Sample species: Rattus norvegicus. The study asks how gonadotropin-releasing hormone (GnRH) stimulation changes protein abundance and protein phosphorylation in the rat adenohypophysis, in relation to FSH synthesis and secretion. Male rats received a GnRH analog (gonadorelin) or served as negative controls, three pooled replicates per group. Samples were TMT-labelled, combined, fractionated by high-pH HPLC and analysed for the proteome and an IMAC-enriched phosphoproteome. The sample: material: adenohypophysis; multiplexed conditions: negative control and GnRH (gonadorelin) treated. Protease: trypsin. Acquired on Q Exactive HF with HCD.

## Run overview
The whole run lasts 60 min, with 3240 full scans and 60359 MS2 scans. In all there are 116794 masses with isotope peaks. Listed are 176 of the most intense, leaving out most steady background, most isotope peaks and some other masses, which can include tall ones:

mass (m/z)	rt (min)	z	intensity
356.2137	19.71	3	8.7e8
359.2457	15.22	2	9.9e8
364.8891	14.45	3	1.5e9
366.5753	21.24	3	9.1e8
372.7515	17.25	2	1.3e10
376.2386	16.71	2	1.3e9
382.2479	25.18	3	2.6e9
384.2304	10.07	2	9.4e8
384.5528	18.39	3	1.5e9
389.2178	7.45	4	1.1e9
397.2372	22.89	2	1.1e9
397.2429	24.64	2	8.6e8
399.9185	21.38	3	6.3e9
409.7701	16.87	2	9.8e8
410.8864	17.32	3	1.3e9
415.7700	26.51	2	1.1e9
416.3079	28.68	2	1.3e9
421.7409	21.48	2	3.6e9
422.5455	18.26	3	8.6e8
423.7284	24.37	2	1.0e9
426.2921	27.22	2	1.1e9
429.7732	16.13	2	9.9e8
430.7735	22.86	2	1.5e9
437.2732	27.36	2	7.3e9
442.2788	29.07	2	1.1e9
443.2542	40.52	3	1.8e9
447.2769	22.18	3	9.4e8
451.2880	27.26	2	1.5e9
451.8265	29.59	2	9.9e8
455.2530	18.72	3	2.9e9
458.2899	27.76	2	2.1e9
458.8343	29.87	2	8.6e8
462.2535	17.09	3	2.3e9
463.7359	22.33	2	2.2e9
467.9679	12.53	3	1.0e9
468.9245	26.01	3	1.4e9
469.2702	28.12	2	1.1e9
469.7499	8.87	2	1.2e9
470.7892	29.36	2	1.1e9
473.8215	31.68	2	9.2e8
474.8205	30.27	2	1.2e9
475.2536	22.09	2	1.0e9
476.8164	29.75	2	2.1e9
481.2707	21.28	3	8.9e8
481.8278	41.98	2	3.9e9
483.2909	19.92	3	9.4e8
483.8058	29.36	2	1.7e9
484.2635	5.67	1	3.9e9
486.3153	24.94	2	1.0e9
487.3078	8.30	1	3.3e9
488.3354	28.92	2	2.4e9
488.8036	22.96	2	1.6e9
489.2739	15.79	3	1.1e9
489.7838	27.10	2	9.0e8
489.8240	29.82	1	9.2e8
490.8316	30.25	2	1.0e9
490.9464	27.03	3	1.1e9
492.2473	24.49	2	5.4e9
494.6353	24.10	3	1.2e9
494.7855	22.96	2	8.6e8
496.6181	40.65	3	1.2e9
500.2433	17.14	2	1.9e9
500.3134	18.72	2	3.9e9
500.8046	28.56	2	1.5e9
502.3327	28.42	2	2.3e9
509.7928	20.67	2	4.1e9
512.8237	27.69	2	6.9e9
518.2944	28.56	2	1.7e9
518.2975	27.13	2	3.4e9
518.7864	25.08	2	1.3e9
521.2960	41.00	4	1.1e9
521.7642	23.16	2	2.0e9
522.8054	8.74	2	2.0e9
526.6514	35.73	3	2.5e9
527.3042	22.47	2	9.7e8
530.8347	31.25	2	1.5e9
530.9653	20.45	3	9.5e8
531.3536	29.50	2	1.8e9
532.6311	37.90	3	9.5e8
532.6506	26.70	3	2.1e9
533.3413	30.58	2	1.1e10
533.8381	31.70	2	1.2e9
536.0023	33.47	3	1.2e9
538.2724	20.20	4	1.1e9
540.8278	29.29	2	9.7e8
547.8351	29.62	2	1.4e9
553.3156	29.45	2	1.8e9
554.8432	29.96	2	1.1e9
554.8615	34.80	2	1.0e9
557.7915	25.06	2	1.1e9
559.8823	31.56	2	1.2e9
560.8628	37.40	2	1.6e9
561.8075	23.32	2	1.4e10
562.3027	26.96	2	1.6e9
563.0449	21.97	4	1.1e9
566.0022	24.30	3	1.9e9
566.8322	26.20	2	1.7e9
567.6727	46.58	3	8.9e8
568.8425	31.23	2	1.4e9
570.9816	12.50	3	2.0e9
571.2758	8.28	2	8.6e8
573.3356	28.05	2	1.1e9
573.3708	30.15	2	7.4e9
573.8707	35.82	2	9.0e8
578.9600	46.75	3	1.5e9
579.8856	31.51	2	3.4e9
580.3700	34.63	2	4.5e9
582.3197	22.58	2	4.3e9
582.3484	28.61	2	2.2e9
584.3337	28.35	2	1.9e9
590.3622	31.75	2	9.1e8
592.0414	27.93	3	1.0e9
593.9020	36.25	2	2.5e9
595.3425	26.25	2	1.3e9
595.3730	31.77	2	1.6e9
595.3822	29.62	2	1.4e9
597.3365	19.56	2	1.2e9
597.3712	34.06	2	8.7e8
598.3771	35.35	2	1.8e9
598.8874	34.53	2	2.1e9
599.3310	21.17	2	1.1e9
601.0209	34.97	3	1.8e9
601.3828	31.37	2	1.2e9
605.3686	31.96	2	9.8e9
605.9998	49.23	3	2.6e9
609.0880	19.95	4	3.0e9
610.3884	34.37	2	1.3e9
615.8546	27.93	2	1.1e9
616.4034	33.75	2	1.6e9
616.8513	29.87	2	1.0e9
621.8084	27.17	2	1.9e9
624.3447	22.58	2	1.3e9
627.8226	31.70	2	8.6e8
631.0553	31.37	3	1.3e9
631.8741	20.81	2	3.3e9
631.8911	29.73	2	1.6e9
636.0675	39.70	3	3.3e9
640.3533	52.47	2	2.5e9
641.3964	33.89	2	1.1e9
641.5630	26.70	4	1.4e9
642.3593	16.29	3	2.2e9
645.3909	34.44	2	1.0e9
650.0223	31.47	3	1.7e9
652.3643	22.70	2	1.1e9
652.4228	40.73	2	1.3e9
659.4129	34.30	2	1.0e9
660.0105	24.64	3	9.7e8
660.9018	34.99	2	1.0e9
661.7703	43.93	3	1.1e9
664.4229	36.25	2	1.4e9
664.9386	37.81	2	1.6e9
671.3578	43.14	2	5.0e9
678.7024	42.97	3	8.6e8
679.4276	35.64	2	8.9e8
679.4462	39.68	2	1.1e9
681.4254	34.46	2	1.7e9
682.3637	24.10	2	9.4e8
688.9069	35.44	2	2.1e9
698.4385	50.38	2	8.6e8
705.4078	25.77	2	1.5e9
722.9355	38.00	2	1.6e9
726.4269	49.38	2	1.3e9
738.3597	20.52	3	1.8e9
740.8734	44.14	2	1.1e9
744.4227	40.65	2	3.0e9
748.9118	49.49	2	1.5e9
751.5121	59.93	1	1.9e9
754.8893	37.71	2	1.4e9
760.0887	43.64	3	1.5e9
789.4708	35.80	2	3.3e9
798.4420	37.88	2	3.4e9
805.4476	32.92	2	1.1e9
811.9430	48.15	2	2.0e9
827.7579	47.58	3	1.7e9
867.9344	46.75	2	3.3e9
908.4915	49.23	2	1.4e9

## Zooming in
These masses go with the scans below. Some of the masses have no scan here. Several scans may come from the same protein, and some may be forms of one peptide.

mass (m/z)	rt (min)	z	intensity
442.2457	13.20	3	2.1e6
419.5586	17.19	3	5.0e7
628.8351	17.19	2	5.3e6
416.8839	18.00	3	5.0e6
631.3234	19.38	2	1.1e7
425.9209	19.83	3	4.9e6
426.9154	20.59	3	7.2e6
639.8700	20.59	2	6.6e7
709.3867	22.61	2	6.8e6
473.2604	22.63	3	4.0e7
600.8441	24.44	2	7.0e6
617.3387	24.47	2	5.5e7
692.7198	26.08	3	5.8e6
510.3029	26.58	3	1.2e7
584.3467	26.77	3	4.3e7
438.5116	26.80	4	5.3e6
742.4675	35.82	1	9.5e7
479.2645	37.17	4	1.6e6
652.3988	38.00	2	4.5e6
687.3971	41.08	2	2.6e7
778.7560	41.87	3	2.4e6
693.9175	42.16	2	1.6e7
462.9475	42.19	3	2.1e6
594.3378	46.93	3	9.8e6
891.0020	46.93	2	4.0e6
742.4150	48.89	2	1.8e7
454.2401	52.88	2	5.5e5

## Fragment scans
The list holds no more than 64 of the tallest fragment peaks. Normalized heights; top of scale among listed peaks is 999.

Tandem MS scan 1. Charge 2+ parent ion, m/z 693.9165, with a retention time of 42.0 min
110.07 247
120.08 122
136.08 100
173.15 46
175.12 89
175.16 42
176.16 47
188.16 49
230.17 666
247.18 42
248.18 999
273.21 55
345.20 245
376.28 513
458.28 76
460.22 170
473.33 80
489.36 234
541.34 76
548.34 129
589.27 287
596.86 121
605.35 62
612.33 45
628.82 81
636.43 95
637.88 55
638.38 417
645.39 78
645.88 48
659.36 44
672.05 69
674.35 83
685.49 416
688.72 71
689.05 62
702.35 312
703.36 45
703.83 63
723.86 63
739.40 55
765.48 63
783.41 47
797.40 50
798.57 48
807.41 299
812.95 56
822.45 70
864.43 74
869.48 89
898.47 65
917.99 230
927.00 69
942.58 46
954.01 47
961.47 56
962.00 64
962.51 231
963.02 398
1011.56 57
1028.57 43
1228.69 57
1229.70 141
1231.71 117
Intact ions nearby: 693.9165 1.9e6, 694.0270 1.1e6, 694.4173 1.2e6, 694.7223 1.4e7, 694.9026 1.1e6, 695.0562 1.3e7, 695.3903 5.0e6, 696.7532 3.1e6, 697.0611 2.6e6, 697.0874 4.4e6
Interpreted peaks: whole tag (230.17), b1 (345.20), y1 (376.28), b2 (460.22), y2 (489.36), b3 (589.27), a4 (674.35), y4 (685.49), b4 (702.35), y5 (798.57), b6 (898.47), b7 (1011.56)
Leading candidate: [+229.1629]-DDEIPVLK[+229.1629]
Reliability: 0.99
Close rivals: none

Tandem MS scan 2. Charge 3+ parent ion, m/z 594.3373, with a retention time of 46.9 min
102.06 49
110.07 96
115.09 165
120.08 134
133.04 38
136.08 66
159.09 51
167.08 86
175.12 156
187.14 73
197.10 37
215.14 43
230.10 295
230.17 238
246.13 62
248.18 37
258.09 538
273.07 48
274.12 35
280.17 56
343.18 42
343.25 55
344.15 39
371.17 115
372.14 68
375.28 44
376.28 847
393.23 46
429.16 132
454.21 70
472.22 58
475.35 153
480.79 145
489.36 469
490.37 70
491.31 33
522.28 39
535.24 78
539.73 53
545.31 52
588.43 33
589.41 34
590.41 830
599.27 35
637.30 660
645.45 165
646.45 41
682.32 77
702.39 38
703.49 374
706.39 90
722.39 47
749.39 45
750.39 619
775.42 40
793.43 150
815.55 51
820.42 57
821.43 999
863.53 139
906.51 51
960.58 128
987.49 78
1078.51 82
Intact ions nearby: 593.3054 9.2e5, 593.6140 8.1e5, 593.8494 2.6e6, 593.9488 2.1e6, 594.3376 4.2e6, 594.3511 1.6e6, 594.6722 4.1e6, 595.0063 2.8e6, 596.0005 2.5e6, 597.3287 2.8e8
Interpreted peaks: immonium E (102.06), immonium C(cam) (133.04), immonium Y (136.08), internal IT-28 (187.14), internal IT (215.14), internal PC[+57.0215]-28 (230.10), whole tag (230.17), internal C[+57.0215]I-28 (246.13), internal PC[+57.0215] (258.09), internal C[+57.0215]I (274.12), internal PC[+57.0215]I (371.17), y1 (376.28), b1 (393.23), internal PC[+57.0215]IT (472.22), y6^2 (480.79), y2 (489.36), b2 (522.28), y3 (590.41), b3 (637.30), y4 (703.49), a4 (722.39), b4 (750.39), a5 (793.43), b5 (821.43), y5 (863.53), y6 (960.58), b7 (1078.51)
Leading candidate: [+229.1629]-YEDLAPC[+57.0215]ITLK[+229.1629]
Reliability: 0.99
Close rivals: none

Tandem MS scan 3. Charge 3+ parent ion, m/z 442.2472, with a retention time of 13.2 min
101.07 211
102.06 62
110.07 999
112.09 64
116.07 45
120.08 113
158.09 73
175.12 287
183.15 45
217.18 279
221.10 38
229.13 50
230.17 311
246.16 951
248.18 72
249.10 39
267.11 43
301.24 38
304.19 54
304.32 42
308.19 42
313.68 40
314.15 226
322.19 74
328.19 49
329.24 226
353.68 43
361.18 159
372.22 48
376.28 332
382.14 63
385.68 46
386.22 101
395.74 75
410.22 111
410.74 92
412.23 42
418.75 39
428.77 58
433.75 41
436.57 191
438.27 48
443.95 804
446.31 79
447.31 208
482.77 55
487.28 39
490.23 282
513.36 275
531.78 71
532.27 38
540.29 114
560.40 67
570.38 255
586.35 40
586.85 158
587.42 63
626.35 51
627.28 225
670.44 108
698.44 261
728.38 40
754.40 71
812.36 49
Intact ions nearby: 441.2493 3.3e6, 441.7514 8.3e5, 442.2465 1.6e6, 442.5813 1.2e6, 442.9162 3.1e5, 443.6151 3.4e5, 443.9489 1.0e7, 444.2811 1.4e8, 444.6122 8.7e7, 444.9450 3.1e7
Interpreted peaks: immonium Q (101.07), immonium E (102.06), immonium H (110.07), immonium R-17 (112.09), y1-17 (158.09), y1 (175.12), y2-17 (229.13), whole tag (230.17), y2 (246.16), internal HE-18 (249.10), internal HE (267.11), a1 (301.24), y5^2 (314.15), b1 (329.24), y3 (361.18), internal HED (382.14), prec-17^3 (436.57), b7^2 (482.77), y4 (490.23), b3 (513.36), b8-17^2 (531.78), b8^2 (540.29), b4 (570.38), y5 (627.28), a5 (670.44), b5 (698.44), y7 (812.36)
Leading candidate: [+229.1629]-VLAGQHEDAR
Reliability: 0.90
Close rivals: none

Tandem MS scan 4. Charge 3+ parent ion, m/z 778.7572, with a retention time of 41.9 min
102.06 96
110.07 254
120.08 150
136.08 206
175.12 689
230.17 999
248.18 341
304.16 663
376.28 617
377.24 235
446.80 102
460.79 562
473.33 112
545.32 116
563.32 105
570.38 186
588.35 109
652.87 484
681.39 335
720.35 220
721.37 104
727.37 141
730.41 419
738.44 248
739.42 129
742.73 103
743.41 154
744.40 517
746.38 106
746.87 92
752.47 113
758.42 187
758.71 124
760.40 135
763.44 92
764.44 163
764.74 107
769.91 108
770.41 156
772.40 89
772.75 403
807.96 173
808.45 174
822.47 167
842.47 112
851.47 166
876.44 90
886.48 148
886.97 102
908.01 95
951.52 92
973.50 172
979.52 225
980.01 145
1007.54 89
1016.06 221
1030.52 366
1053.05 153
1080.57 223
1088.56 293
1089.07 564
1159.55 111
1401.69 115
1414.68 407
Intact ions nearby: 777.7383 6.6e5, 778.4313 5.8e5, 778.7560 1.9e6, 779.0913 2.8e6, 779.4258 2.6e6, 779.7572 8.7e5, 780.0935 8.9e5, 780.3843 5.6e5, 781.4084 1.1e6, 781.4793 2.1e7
Interpreted peaks: immonium E (102.06), immonium F (120.08), y1 (175.12), whole tag (230.17), y2 (304.16), b1 (377.24), b3^2 (460.79), b2 (563.32), b6^2 (588.35), b7^2 (652.87), b8^2 (681.39), y6 (720.35), b10^2 (758.42), prec-18^3 (772.75), b11^2 (807.96), b12-18^2 (842.47), b12^2 (851.47), y8 (876.44), y15^2 (886.48), b13^2 (908.01), b14^2 (951.52), y9 (973.50), y16^2 (979.52), b15-17^2 (1007.54), b15^2 (1016.06), y10 (1030.52), b16^2 (1080.57), y11 (1159.55), y14 (1414.68)
Leading candidate: [+229.1629]-FWK[+229.1629]PGTEGPGVSISEER
Reliability: 0.99
Close rivals: none

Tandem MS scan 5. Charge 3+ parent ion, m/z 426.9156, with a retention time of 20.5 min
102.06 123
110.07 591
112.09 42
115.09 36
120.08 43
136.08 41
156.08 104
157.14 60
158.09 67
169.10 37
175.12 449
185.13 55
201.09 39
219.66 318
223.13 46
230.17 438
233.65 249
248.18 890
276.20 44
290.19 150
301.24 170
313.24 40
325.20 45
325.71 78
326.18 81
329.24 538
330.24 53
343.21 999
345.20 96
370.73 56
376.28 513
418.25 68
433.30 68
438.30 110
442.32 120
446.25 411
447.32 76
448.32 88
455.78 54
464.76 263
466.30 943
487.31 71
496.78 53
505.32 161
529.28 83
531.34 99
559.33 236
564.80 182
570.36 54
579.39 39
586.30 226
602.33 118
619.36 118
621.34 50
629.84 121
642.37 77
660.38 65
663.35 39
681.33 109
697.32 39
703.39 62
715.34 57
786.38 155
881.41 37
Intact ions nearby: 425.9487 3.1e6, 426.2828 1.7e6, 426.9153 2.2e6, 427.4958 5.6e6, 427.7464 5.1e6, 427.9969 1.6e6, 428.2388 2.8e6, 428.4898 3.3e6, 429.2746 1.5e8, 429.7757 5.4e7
Interpreted peaks: immonium E (102.06), whole tag (230.17), b1 (345.20), y1 (376.28), a2 (418.25), b2 (446.25), y2-18 (487.31), y2 (505.32), a3 (531.34), b3 (559.33), y3-17 (602.33), y3 (619.36), b4-18 (642.37), b4 (660.38), y4-17 (703.39)
Leading candidate: [+229.1629]-DTLTNEK[+229.1629]
Reliability: 0.99
Close rivals: none

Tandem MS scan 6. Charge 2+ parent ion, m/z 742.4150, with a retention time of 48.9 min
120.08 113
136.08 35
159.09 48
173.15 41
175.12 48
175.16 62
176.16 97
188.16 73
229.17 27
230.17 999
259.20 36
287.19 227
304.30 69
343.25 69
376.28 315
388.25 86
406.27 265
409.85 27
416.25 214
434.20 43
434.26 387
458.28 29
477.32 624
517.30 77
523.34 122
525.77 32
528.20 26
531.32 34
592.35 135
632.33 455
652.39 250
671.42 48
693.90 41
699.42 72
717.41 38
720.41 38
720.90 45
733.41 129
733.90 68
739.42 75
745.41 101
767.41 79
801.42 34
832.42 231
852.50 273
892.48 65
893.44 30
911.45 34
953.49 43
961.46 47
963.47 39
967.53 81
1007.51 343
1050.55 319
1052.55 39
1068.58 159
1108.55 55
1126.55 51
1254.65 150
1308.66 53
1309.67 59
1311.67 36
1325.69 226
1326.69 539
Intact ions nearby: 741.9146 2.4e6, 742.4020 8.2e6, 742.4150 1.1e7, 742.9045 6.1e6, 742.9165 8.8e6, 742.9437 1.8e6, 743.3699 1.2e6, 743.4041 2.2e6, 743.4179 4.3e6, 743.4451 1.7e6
Interpreted peaks: immonium F (120.08), immonium W (159.09), whole tag (230.17), y1 (376.28), a1 (388.25), b1 (416.25), y2 (477.32), b2 (517.30), y3 (592.35), b3 (632.33), prec-18^2 (733.41), prec-17^2 (733.90), y4 (739.42), b4 (745.41), y5 (852.50), b5 (892.48), y6 (967.53), b6 (1007.51), y7 (1068.58), b7 (1108.55)
Leading candidate: [+229.1629]-WTDLFDTK[+229.1629]
Reliability: 0.99
Close rivals: none

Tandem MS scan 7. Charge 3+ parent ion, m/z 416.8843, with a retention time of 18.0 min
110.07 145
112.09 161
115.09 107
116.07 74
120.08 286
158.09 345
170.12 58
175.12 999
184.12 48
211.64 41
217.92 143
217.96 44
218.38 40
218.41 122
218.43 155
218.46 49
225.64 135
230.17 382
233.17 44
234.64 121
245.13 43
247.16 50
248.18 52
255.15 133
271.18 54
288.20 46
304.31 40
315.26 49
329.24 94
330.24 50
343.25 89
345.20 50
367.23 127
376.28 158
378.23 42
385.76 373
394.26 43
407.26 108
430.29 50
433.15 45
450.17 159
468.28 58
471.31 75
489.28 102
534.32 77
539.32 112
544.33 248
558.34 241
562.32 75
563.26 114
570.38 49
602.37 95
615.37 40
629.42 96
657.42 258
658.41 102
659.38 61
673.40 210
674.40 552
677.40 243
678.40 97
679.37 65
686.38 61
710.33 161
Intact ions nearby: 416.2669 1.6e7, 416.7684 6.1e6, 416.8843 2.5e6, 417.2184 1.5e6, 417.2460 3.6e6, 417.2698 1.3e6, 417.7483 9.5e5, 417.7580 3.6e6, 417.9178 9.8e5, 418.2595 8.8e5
Interpreted peaks: immonium H (110.07), immonium R-17 (112.09), immonium F (120.08), y1-17 (158.09), y1 (175.12), b1^2 (184.12), b2-18^2 (225.64), whole tag (230.17), b2^2 (234.64), b1 (367.23), y3-17 (433.15), y3 (450.17), b2 (468.28), b3 (539.32), y4 (563.26), b4 (686.38), y5 (710.33)
Leading candidate: [+229.1629]-HTAFIC[+57.0215]DR
Reliability: 0.99
Close rivals: none

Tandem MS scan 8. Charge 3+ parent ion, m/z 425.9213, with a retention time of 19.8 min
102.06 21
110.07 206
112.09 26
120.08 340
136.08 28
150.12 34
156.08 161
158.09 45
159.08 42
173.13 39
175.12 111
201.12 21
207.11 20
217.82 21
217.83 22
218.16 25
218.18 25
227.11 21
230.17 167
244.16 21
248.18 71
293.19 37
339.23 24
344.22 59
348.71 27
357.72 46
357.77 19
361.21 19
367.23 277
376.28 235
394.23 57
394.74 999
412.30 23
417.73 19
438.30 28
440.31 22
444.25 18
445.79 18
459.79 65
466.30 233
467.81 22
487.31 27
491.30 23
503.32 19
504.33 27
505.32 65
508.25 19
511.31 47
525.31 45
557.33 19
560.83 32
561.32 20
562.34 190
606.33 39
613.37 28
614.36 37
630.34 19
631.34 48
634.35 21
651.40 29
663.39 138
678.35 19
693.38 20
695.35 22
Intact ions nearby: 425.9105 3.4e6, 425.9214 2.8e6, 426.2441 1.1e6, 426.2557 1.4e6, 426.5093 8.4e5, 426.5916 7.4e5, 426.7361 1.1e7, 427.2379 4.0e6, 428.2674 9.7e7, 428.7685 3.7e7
Interpreted peaks: immonium E (102.06), immonium H (110.07), immonium F (120.08), whole tag (230.17), y2-18^2 (244.16), a1 (339.23), b4-18^2 (348.71), b1 (367.23), y1 (376.28), a2 (438.30), b2 (466.30), y2-18 (487.31), y2 (505.32), y3 (562.34), b3 (613.37), y4 (663.39)
Leading candidate: [+229.1629]-HVFTGEK[+229.1629]
Reliability: 0.99
Close rivals: none

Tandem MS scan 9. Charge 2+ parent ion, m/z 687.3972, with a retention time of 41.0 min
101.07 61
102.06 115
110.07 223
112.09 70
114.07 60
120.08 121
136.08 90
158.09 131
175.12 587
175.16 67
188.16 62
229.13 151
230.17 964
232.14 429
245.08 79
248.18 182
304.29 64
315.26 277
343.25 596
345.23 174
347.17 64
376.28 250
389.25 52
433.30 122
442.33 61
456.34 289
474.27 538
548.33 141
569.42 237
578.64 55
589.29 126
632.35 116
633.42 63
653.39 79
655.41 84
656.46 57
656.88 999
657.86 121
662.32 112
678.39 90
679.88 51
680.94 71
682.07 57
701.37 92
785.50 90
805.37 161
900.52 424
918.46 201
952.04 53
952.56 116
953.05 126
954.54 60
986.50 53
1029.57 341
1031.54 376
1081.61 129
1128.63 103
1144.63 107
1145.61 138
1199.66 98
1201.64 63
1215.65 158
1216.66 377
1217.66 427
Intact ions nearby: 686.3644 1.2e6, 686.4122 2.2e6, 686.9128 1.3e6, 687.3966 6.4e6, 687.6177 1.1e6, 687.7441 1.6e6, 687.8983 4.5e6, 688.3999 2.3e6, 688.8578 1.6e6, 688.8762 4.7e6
Interpreted peaks: immonium E (102.06), immonium R-17 (112.09), y1-17 (158.09), y1 (175.12), y2-17 (229.13), whole tag (230.17), internal ED (245.08), a1 (315.26), b1 (343.25), y3 (345.23), b2 (456.34), y4 (474.27), b3 (569.42), y5 (589.29), b4 (656.46), prec-18^2 (678.39), b5 (785.50), y7 (805.37), b6 (900.52), y8 (918.46), b7 (1029.57), y9 (1031.54), b8 (1128.63), b9 (1199.66)
Leading candidate: [+229.1629]-LLLSEDEVAR
Reliability: 0.99
Close rivals: none

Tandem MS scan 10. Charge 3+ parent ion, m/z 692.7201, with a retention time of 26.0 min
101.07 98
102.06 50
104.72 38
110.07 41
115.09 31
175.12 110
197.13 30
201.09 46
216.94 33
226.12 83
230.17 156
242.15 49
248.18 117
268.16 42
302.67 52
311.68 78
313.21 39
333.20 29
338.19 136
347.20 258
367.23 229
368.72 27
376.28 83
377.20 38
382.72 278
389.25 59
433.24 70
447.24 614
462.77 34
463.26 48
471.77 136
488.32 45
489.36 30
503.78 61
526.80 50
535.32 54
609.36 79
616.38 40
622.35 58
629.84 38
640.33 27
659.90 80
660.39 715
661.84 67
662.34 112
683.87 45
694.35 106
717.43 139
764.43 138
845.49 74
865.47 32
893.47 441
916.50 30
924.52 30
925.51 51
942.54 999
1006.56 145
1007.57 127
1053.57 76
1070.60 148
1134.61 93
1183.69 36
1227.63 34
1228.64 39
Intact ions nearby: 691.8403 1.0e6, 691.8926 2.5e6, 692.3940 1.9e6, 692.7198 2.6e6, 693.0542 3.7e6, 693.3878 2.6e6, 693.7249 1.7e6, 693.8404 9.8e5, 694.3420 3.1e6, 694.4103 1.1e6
Interpreted peaks: immonium Q (101.07), immonium E (102.06), immonium H (110.07), y1 (175.12), internal AE (201.09), internal QP (226.12), whole tag (230.17), internal IQ (242.15), b3^2 (268.16), b4-18^2 (302.67), b4^2 (311.68), b5-18^2 (338.19), b5^2 (347.20), b1 (367.23), b6^2 (382.72), y3 (389.25), b7^2 (447.24), y8-18^2 (462.77), y8-17^2 (463.26), y8^2 (471.77), y4 (488.32), b8^2 (503.78), y9-18^2 (526.80), b3 (535.32), y5 (616.38), b4 (622.35), y12-17^2 (683.87), y6 (717.43), b6 (764.43), y7 (845.49), a7 (865.47), b7 (893.47), y8-18 (924.52), y8-17 (925.51), y8 (942.54), b8 (1006.56), y9-17 (1053.57), y9 (1070.60), b9 (1134.61)
Leading candidate: [+229.1629]-HPASAAEIQPQTQVTLR
Reliability: 0.99
Close rivals: none

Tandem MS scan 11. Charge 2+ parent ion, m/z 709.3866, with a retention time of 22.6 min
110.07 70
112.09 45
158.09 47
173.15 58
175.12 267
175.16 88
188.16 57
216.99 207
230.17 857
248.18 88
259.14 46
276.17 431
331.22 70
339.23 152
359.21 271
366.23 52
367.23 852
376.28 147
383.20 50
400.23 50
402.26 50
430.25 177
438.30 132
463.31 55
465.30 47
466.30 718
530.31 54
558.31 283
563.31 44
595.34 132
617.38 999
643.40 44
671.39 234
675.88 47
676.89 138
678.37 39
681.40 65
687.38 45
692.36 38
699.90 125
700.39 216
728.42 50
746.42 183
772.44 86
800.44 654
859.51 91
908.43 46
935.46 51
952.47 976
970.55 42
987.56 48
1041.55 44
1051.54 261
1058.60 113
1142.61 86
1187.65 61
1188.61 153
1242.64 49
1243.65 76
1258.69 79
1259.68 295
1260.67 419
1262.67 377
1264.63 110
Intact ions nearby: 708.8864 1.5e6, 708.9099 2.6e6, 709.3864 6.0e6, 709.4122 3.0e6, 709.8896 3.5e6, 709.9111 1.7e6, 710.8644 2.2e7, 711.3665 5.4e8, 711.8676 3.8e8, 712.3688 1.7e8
Interpreted peaks: immonium H (110.07), immonium R-17 (112.09), y1-17 (158.09), y1 (175.12), whole tag (230.17), y2-17 (259.14), y2 (276.17), a1 (339.23), b1 (367.23), a2 (438.30), b2 (466.30), y6 (692.36), y8 (952.47), y9 (1051.54), b8 (1142.61), b9 (1243.65)
Leading candidate: [+229.1629]-HVPYSLSETR
Reliability: 0.99
Close rivals: none
Probable co-eluting peptide: [+229.1629]-EAQLEPGSK[+229.1629] [z=2] - y1 (376.28), b2 (430.25), y2 (463.31), b3 (558.31), y4 (617.38), b4 (671.39), y5 (746.42), b5 (800.44), y6 (859.51), y7 (987.56), b8 (1041.55), y8 (1058.60)

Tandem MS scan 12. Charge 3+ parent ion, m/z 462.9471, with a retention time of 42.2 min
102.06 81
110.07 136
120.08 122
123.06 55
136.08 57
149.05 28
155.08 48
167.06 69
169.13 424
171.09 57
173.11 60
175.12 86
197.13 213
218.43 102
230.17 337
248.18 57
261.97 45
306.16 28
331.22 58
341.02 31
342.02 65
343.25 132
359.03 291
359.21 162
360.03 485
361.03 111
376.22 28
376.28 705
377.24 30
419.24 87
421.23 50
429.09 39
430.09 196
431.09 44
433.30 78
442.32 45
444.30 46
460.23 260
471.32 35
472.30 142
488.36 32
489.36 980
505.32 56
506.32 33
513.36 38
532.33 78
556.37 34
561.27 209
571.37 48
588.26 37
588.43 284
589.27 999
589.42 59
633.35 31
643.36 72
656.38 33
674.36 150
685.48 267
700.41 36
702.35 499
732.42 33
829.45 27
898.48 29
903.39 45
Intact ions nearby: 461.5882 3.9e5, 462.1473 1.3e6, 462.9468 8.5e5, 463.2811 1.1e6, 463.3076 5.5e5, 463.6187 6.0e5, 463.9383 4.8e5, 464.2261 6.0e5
Same neutral mass as scan 1, in a different charge state and at about the same time. The peaks in common include that scan's b2, b3, b4, y1, y2 and y4.
Interpreted peaks: immonium E (102.06), internal PV-28 (169.13), internal PV (197.13), whole tag (230.17), y4^2 (343.25), y1 (376.28), b2 (460.23), y2 (489.36), a3 (561.27), y3 (588.43), b3 (589.27), a4 (674.36), y4 (685.48), b4 (702.35)
Leading candidate: [+229.1629]-DDEIPVLK[+229.1629]
Reliability: 0.99
Close rivals: none

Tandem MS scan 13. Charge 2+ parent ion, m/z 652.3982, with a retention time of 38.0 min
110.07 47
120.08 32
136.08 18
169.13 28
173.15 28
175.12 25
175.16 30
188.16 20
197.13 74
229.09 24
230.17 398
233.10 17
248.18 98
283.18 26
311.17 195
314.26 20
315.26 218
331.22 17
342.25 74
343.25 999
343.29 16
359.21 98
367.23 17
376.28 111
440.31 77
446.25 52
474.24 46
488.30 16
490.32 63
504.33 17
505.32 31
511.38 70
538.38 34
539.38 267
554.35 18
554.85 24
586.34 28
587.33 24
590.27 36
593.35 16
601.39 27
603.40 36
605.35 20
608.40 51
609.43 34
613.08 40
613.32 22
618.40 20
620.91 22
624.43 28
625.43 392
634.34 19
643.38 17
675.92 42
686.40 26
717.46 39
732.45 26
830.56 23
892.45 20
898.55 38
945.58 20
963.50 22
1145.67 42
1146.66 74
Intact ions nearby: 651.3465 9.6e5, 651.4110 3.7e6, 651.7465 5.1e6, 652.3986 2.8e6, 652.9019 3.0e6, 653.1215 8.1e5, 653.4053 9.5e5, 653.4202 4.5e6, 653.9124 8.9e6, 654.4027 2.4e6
Interpreted peaks: whole tag (230.17), a1 (331.22), b1 (359.21), y1 (376.28), a2 (446.25), b2 (474.24), y2-17 (488.30), y2 (505.32), b3 (587.33), y3 (618.40), prec-18^2 (643.38), b4 (686.40), y4 (717.46), y5 (830.56), y6 (945.58)
Leading candidate: [+229.1629]-EDLVLEK[+229.1629]
Reliability: 0.90
Close rivals: none

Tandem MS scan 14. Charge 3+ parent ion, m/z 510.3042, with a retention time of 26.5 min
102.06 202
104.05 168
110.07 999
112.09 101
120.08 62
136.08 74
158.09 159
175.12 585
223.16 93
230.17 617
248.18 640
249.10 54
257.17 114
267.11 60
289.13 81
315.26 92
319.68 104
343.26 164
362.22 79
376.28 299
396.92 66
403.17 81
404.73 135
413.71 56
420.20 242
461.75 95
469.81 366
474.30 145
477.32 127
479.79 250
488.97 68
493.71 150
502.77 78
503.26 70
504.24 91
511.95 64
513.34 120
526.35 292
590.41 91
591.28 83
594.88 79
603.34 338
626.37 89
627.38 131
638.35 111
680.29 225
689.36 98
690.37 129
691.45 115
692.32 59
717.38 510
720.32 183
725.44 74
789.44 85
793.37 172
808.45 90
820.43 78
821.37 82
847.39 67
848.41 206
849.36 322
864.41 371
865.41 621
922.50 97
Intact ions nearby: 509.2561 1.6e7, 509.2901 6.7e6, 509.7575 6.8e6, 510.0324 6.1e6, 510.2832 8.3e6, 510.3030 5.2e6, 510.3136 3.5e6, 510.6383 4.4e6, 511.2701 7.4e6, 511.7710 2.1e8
Interpreted peaks: immonium E (102.06), immonium M (104.05), immonium H (110.07), whole tag (230.17), y2^2 (257.17), y4-17^2 (362.22), y1 (376.28), prec-64^3 (488.97), y2 (513.34), b4-64 (626.37), y3 (627.38), b4 (690.37), b5-64 (725.44), b5 (789.44)
Leading candidate: [+229.1629]-AM[+15.9949]IEVINHK[+229.1629]
Reliability: 0.98
Close rivals: none

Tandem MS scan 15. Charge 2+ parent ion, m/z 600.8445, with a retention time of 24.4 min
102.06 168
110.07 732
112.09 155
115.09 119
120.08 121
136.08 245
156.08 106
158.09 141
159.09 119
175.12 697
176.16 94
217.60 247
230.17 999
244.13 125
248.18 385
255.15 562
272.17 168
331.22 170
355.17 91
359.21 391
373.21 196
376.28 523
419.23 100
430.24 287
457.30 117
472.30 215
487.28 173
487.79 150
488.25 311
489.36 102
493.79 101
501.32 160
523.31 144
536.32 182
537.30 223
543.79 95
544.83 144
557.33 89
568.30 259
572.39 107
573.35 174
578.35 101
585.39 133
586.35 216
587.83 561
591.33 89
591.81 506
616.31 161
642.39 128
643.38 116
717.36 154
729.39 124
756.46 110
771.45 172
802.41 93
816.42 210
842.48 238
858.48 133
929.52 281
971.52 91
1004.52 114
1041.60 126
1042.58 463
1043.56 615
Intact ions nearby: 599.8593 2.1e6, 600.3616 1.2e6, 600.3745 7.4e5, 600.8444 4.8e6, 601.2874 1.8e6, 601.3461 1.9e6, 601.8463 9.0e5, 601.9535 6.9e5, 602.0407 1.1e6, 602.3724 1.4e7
Interpreted peaks: immonium E (102.06), immonium R-17 (112.09), y1-17 (158.09), y1 (175.12), whole tag (230.17), y2-17 (255.15), y2 (272.17), a1 (331.22), b1 (359.21), y4 (430.24), b2 (472.30), b3 (585.39), y6 (616.31), y7 (729.39), b5 (771.45), y8 (842.48), b6 (858.48), b7 (929.52)
Leading candidate: [+229.1629]-EIIGESAPR
Reliability: 0.98
Close rivals: none

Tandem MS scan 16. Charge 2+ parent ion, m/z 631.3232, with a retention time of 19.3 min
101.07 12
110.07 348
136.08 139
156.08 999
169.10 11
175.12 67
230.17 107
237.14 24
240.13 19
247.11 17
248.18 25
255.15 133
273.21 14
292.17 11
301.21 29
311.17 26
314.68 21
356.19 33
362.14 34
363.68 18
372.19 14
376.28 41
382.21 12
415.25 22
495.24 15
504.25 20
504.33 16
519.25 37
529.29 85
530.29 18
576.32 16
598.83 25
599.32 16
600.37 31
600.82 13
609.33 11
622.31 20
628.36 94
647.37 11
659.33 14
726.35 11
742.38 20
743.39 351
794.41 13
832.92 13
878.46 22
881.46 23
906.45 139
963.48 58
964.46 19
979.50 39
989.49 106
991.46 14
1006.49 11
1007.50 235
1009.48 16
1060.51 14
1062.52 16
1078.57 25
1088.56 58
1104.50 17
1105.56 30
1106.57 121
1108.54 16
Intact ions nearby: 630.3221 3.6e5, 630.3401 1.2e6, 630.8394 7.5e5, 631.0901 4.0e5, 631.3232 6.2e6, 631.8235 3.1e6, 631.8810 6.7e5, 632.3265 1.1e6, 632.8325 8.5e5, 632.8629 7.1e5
Interpreted peaks: immonium H (110.07), immonium Y (136.08), y1 (156.08), whole tag (230.17), y2-18 (237.14), y2 (255.15), a1 (273.21), b1 (301.21), y3 (356.19), b2 (415.25), y4 (519.25), b3 (529.29), a4 (600.37), prec-18^2 (622.31), b4 (628.36), b5 (743.39), a6 (878.46), b6 (906.45), a7 (979.50), b7-18 (989.49), b7 (1007.50), b8-18 (1088.56), b8 (1106.57)
Leading candidate: [+229.1629]-ANNVDYTVH
Reliability: 0.99
Close rivals: none

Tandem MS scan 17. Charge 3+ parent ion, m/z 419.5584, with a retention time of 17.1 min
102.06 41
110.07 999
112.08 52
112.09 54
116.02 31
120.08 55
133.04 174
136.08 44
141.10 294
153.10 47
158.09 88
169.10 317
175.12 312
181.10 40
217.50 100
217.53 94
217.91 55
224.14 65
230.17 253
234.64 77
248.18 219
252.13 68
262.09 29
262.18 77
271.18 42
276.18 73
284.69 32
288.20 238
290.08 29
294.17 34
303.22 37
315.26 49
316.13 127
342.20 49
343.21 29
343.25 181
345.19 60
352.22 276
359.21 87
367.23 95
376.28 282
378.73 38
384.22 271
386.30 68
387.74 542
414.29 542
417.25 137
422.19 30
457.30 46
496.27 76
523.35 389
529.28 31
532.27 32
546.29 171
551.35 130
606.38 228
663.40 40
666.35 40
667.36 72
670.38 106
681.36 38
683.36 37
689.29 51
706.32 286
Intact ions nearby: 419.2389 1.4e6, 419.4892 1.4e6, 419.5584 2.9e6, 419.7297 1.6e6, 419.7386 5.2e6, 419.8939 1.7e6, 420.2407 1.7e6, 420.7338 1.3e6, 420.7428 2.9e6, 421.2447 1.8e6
Interpreted peaks: immonium E (102.06), immonium H (110.07), immonium R-17 (112.09), immonium C(cam) (133.04), y1-17 (158.09), y1 (175.12), whole tag (230.17), internal C[+57.0215]E-28 (262.09), y2-17 (271.18), b3^2 (276.18), y2 (288.20), internal C[+57.0215]E (290.08), a1 (315.26), b1 (343.25), a2 (386.30), b2 (414.29), y3 (417.25), y6^2 (422.19), y4 (546.29), b3 (551.35), y5-17 (689.29), y5 (706.32)
Leading candidate: [+229.1629]-LAHC[+57.0215]EELR
Reliability: 0.99
Close rivals: none

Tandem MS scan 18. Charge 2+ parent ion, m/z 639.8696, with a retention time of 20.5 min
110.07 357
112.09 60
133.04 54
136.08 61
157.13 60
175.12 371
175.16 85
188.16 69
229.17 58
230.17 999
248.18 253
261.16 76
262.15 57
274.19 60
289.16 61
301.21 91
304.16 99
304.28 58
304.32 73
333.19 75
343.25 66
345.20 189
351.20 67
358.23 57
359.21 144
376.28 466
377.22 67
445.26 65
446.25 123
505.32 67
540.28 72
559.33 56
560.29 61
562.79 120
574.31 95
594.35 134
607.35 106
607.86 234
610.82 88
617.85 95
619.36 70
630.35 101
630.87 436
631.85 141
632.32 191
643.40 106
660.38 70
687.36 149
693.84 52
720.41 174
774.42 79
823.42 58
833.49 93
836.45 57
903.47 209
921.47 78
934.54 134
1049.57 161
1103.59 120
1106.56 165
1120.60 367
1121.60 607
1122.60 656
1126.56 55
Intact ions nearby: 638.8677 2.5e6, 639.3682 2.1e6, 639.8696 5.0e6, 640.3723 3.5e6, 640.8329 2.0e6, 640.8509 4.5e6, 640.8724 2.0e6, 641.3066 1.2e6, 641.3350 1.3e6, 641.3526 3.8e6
Same neutral mass as scan 5, in a different charge state and at about the same time. Shared peaks include that scan's b1, b2, b3, b4, y1, y2 and y3.
Interpreted peaks: whole tag (230.17), b1 (345.20), y1 (376.28), b2 (446.25), y2 (505.32), b3 (559.33), y3 (619.36), prec-18^2 (630.87), b4 (660.38), y4 (720.41), b5 (774.42), y5 (833.49), b6 (903.47), y6 (934.54)
Leading candidate: [+229.1629]-DTLTNEK[+229.1629]
Reliability: 0.99
Close rivals: none

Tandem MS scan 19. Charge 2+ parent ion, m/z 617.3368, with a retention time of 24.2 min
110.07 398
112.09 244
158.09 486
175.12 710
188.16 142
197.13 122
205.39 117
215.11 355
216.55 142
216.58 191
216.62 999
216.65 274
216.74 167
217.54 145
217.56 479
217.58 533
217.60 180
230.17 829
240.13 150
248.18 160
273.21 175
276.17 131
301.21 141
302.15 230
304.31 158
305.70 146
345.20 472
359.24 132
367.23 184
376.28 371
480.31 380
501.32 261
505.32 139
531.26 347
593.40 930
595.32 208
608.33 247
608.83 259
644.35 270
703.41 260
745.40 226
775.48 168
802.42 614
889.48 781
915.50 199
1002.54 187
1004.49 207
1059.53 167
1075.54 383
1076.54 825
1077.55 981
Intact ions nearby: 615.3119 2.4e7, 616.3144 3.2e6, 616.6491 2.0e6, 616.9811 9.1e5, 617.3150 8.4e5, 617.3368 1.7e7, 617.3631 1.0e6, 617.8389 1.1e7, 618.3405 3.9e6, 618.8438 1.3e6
Interpreted peaks: immonium R-17 (112.09), y1-17 (158.09), y1 (175.12), y2-17 (215.11), whole tag (230.17), y3-17 (302.15), b1 (345.20), b3 (531.26), prec-18^2 (608.33), prec-17^2 (608.83), b4 (644.35), y7 (703.41), b5 (745.40), b6 (802.42), y9 (889.48), b7 (915.50), b8 (1002.54)
Leading candidate: [+229.1629]-DGEITGLSGR
Reliability: 0.99
Close rivals: none

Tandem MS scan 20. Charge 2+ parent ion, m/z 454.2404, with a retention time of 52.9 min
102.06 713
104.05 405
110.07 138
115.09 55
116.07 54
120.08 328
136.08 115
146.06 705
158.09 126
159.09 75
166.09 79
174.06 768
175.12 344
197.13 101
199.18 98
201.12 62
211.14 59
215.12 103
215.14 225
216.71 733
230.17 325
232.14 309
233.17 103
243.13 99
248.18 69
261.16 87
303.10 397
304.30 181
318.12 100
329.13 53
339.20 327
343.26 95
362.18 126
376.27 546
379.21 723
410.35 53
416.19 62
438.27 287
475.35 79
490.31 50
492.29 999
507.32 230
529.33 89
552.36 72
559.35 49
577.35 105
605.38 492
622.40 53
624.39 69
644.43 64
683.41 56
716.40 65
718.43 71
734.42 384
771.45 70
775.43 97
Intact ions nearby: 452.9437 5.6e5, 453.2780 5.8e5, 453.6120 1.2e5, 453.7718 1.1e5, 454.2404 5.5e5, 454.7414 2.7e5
Interpreted peaks: immonium E (102.06), immonium M (104.05), immonium F (120.08), a1 (146.06), y1-17 (158.09), b1 (174.06), y1 (175.12), y2-17 (215.12), internal EI-28 (215.14), y2 (232.14), internal IF-28 (233.17), internal EI (243.13), internal IF (261.16), b2 (303.10), y3-17 (362.18), y3 (379.21), b3 (416.19), y4 (492.29), y5 (605.38), y6 (734.42)
Leading candidate: [+42.0106]-MEIIFGR
Reliability: 0.99
Close rivals: none

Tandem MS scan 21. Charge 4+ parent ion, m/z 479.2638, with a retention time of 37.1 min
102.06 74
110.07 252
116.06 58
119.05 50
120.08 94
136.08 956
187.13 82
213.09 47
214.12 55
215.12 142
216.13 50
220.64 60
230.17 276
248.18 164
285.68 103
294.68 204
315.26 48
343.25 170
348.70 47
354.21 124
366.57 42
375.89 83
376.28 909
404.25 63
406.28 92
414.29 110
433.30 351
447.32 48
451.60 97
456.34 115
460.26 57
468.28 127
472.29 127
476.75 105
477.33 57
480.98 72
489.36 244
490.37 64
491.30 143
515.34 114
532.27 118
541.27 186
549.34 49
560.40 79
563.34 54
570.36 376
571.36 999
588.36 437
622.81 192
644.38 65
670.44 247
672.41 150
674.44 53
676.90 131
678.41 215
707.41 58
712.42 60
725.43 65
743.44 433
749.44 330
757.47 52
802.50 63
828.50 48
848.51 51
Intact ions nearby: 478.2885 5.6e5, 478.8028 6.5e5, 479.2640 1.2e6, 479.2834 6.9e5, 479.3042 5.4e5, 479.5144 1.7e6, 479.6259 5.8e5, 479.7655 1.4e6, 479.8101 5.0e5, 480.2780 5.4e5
Interpreted peaks: immonium E (102.06), immonium H (110.07), immonium Y (136.08), whole tag (230.17), y3^2 (285.68), a1 (315.26), b1 (343.25), y4^2 (354.21), y1 (376.28), y2 (433.30), b2 (456.34), y6^2 (476.75), y7-18^2 (532.27), y7^2 (541.27), y3 (570.36), b3 (571.36), y8^2 (622.81), b4 (670.44), y4 (707.41)
Leading candidate: [+229.1629]-ILDVYENMHHGK[+229.1629]
Reliability: 0.99
Close rivals: none

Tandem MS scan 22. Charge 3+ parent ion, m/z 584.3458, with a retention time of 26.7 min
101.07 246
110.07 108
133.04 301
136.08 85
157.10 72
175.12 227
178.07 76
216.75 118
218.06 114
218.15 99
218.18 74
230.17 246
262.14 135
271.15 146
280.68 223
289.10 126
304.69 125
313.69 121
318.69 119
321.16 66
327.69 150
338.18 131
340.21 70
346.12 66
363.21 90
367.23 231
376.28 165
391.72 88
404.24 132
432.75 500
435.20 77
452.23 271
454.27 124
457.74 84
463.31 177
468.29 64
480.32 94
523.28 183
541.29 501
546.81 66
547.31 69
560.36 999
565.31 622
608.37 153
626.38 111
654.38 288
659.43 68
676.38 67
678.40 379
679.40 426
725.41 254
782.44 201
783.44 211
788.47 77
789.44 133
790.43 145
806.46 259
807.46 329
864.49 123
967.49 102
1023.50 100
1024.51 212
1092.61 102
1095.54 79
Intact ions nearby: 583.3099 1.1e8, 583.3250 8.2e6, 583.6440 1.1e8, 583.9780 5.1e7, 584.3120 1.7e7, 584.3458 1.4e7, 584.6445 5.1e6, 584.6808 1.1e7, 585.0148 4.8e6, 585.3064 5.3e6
Interpreted peaks: immonium Q (101.07), immonium H (110.07), whole tag (230.17), y3^2 (280.68), b3^2 (304.69), b4^2 (340.21), b1 (367.23), y1 (376.28), b5^2 (404.24), b6^2 (432.75), y2 (463.31), b2 (480.32), b8^2 (546.81), b8^2 M+1 (547.31), y3 (560.36), b3 (608.37), y4 (659.43), b4 (679.40), y5 (788.47), b5-17 (790.43), b5 (807.46), b6 (864.49), b8 (1092.61)
Leading candidate: [+229.1629]-HLQAQGVEVPSK[+229.1629]
Reliability: 0.99
Close rivals: none
Probable co-eluting peptide: [+229.1629]-HSSLAGC[+57.0215]QIINYR [z=3] - y1 (175.12), y2 (338.18), y3 (452.23), b2 (454.27), b3 (541.29), y4 (565.31), b4 (654.38), y5 (678.40), b5 (725.41), b6 (782.44), y6 (806.46), y8 (1023.50)

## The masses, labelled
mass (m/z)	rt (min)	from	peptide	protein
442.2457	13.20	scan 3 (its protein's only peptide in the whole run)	[+229.1629]-VLAGQHEDAR	Shroom3 (rests on one peptide)
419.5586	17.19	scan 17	[+229.1629]-LAHC[+57.0215]EELR	Eif5b
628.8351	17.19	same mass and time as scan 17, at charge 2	[+229.1629]-LAHC[+57.0215]EELR	Eif5b
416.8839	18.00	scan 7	[+229.1629]-HTAFIC[+57.0215]DR	Ppcs
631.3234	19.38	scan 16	[+229.1629]-ANNVDYTVH	Tpp2
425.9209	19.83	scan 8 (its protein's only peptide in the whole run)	[+229.1629]-HVFTGEK[+229.1629]	Snrk (rests on one peptide)
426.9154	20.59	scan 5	[+229.1629]-DTLTNEK[+229.1629]	Cacybp
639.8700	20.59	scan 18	[+229.1629]-DTLTNEK[+229.1629]	Cacybp
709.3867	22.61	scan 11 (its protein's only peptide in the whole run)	[+229.1629]-HVPYSLSETR	Cnpy4 (rests on one peptide)
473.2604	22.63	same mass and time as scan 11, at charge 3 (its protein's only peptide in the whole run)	[+229.1629]-HVPYSLSETR	Cnpy4 (rests on one peptide)
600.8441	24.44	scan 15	[+229.1629]-EIIGESAPR	Ints6l
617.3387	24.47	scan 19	[+229.1629]-DGEITGLSGR	Tpp2
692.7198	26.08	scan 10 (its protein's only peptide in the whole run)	[+229.1629]-HPASAAEIQPQTQVTLR	Ptk7 (rests on one peptide)
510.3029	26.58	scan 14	[+229.1629]-AM[+15.9949]IEVINHK[+229.1629]	Tpp2
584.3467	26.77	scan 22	[+229.1629]-HLQAQGVEVPSK[+229.1629]	Eif5b
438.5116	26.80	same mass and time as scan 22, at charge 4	[+229.1629]-HLQAQGVEVPSK[+229.1629]	Eif5b
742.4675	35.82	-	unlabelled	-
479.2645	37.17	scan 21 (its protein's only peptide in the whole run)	[+229.1629]-ILDVYENMHHGK[+229.1629]	Mapkapk3 (rests on one peptide)
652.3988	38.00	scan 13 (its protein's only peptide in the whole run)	[+229.1629]-EDLVLEK[+229.1629]	Ccdc88c (rests on one peptide)
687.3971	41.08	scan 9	[+229.1629]-LLLSEDEVAR	Ppcs
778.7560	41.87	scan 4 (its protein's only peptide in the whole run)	[+229.1629]-FWK[+229.1629]PGTEGPGVSISEER	Dhx35 (rests on one peptide)
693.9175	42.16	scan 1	[+229.1629]-DDEIPVLK[+229.1629]	Eif5b
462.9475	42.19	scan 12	[+229.1629]-DDEIPVLK[+229.1629]	Eif5b
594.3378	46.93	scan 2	[+229.1629]-YEDLAPC[+57.0215]ITLK[+229.1629]	Tpp2
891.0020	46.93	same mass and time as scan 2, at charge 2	[+229.1629]-YEDLAPC[+57.0215]ITLK[+229.1629]	Tpp2
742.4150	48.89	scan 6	[+229.1629]-WTDLFDTK[+229.1629]	Tpp2
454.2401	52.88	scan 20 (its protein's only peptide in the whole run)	[+42.0106]-MEIIFGR	Bco1 (rests on one peptide)

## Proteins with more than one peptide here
- Scans 1, 12, 17 and 22: 3 peptides of Eukaryotic translation initiation factor 5B (Eif5b, B2GUV7). These scans cover residues 424-435, 846-853 and 949-956 of its 1216 residues.
- Scans 2, 6, 14, 16 and 19: 5 peptides of Tripeptidyl-peptidase 2 (Tpp2, Q64560). These scans cover residues 86-95, 313-321, 468-476, 781-791 and 1173-1180 of its 1249 residues.
- Scans 7 and 9: 2 peptides of Phosphopantothenate--cysteine ligase (Ppcs, D4A6X7). These scans cover residues 278-287 and 303-310 of its 311 residues.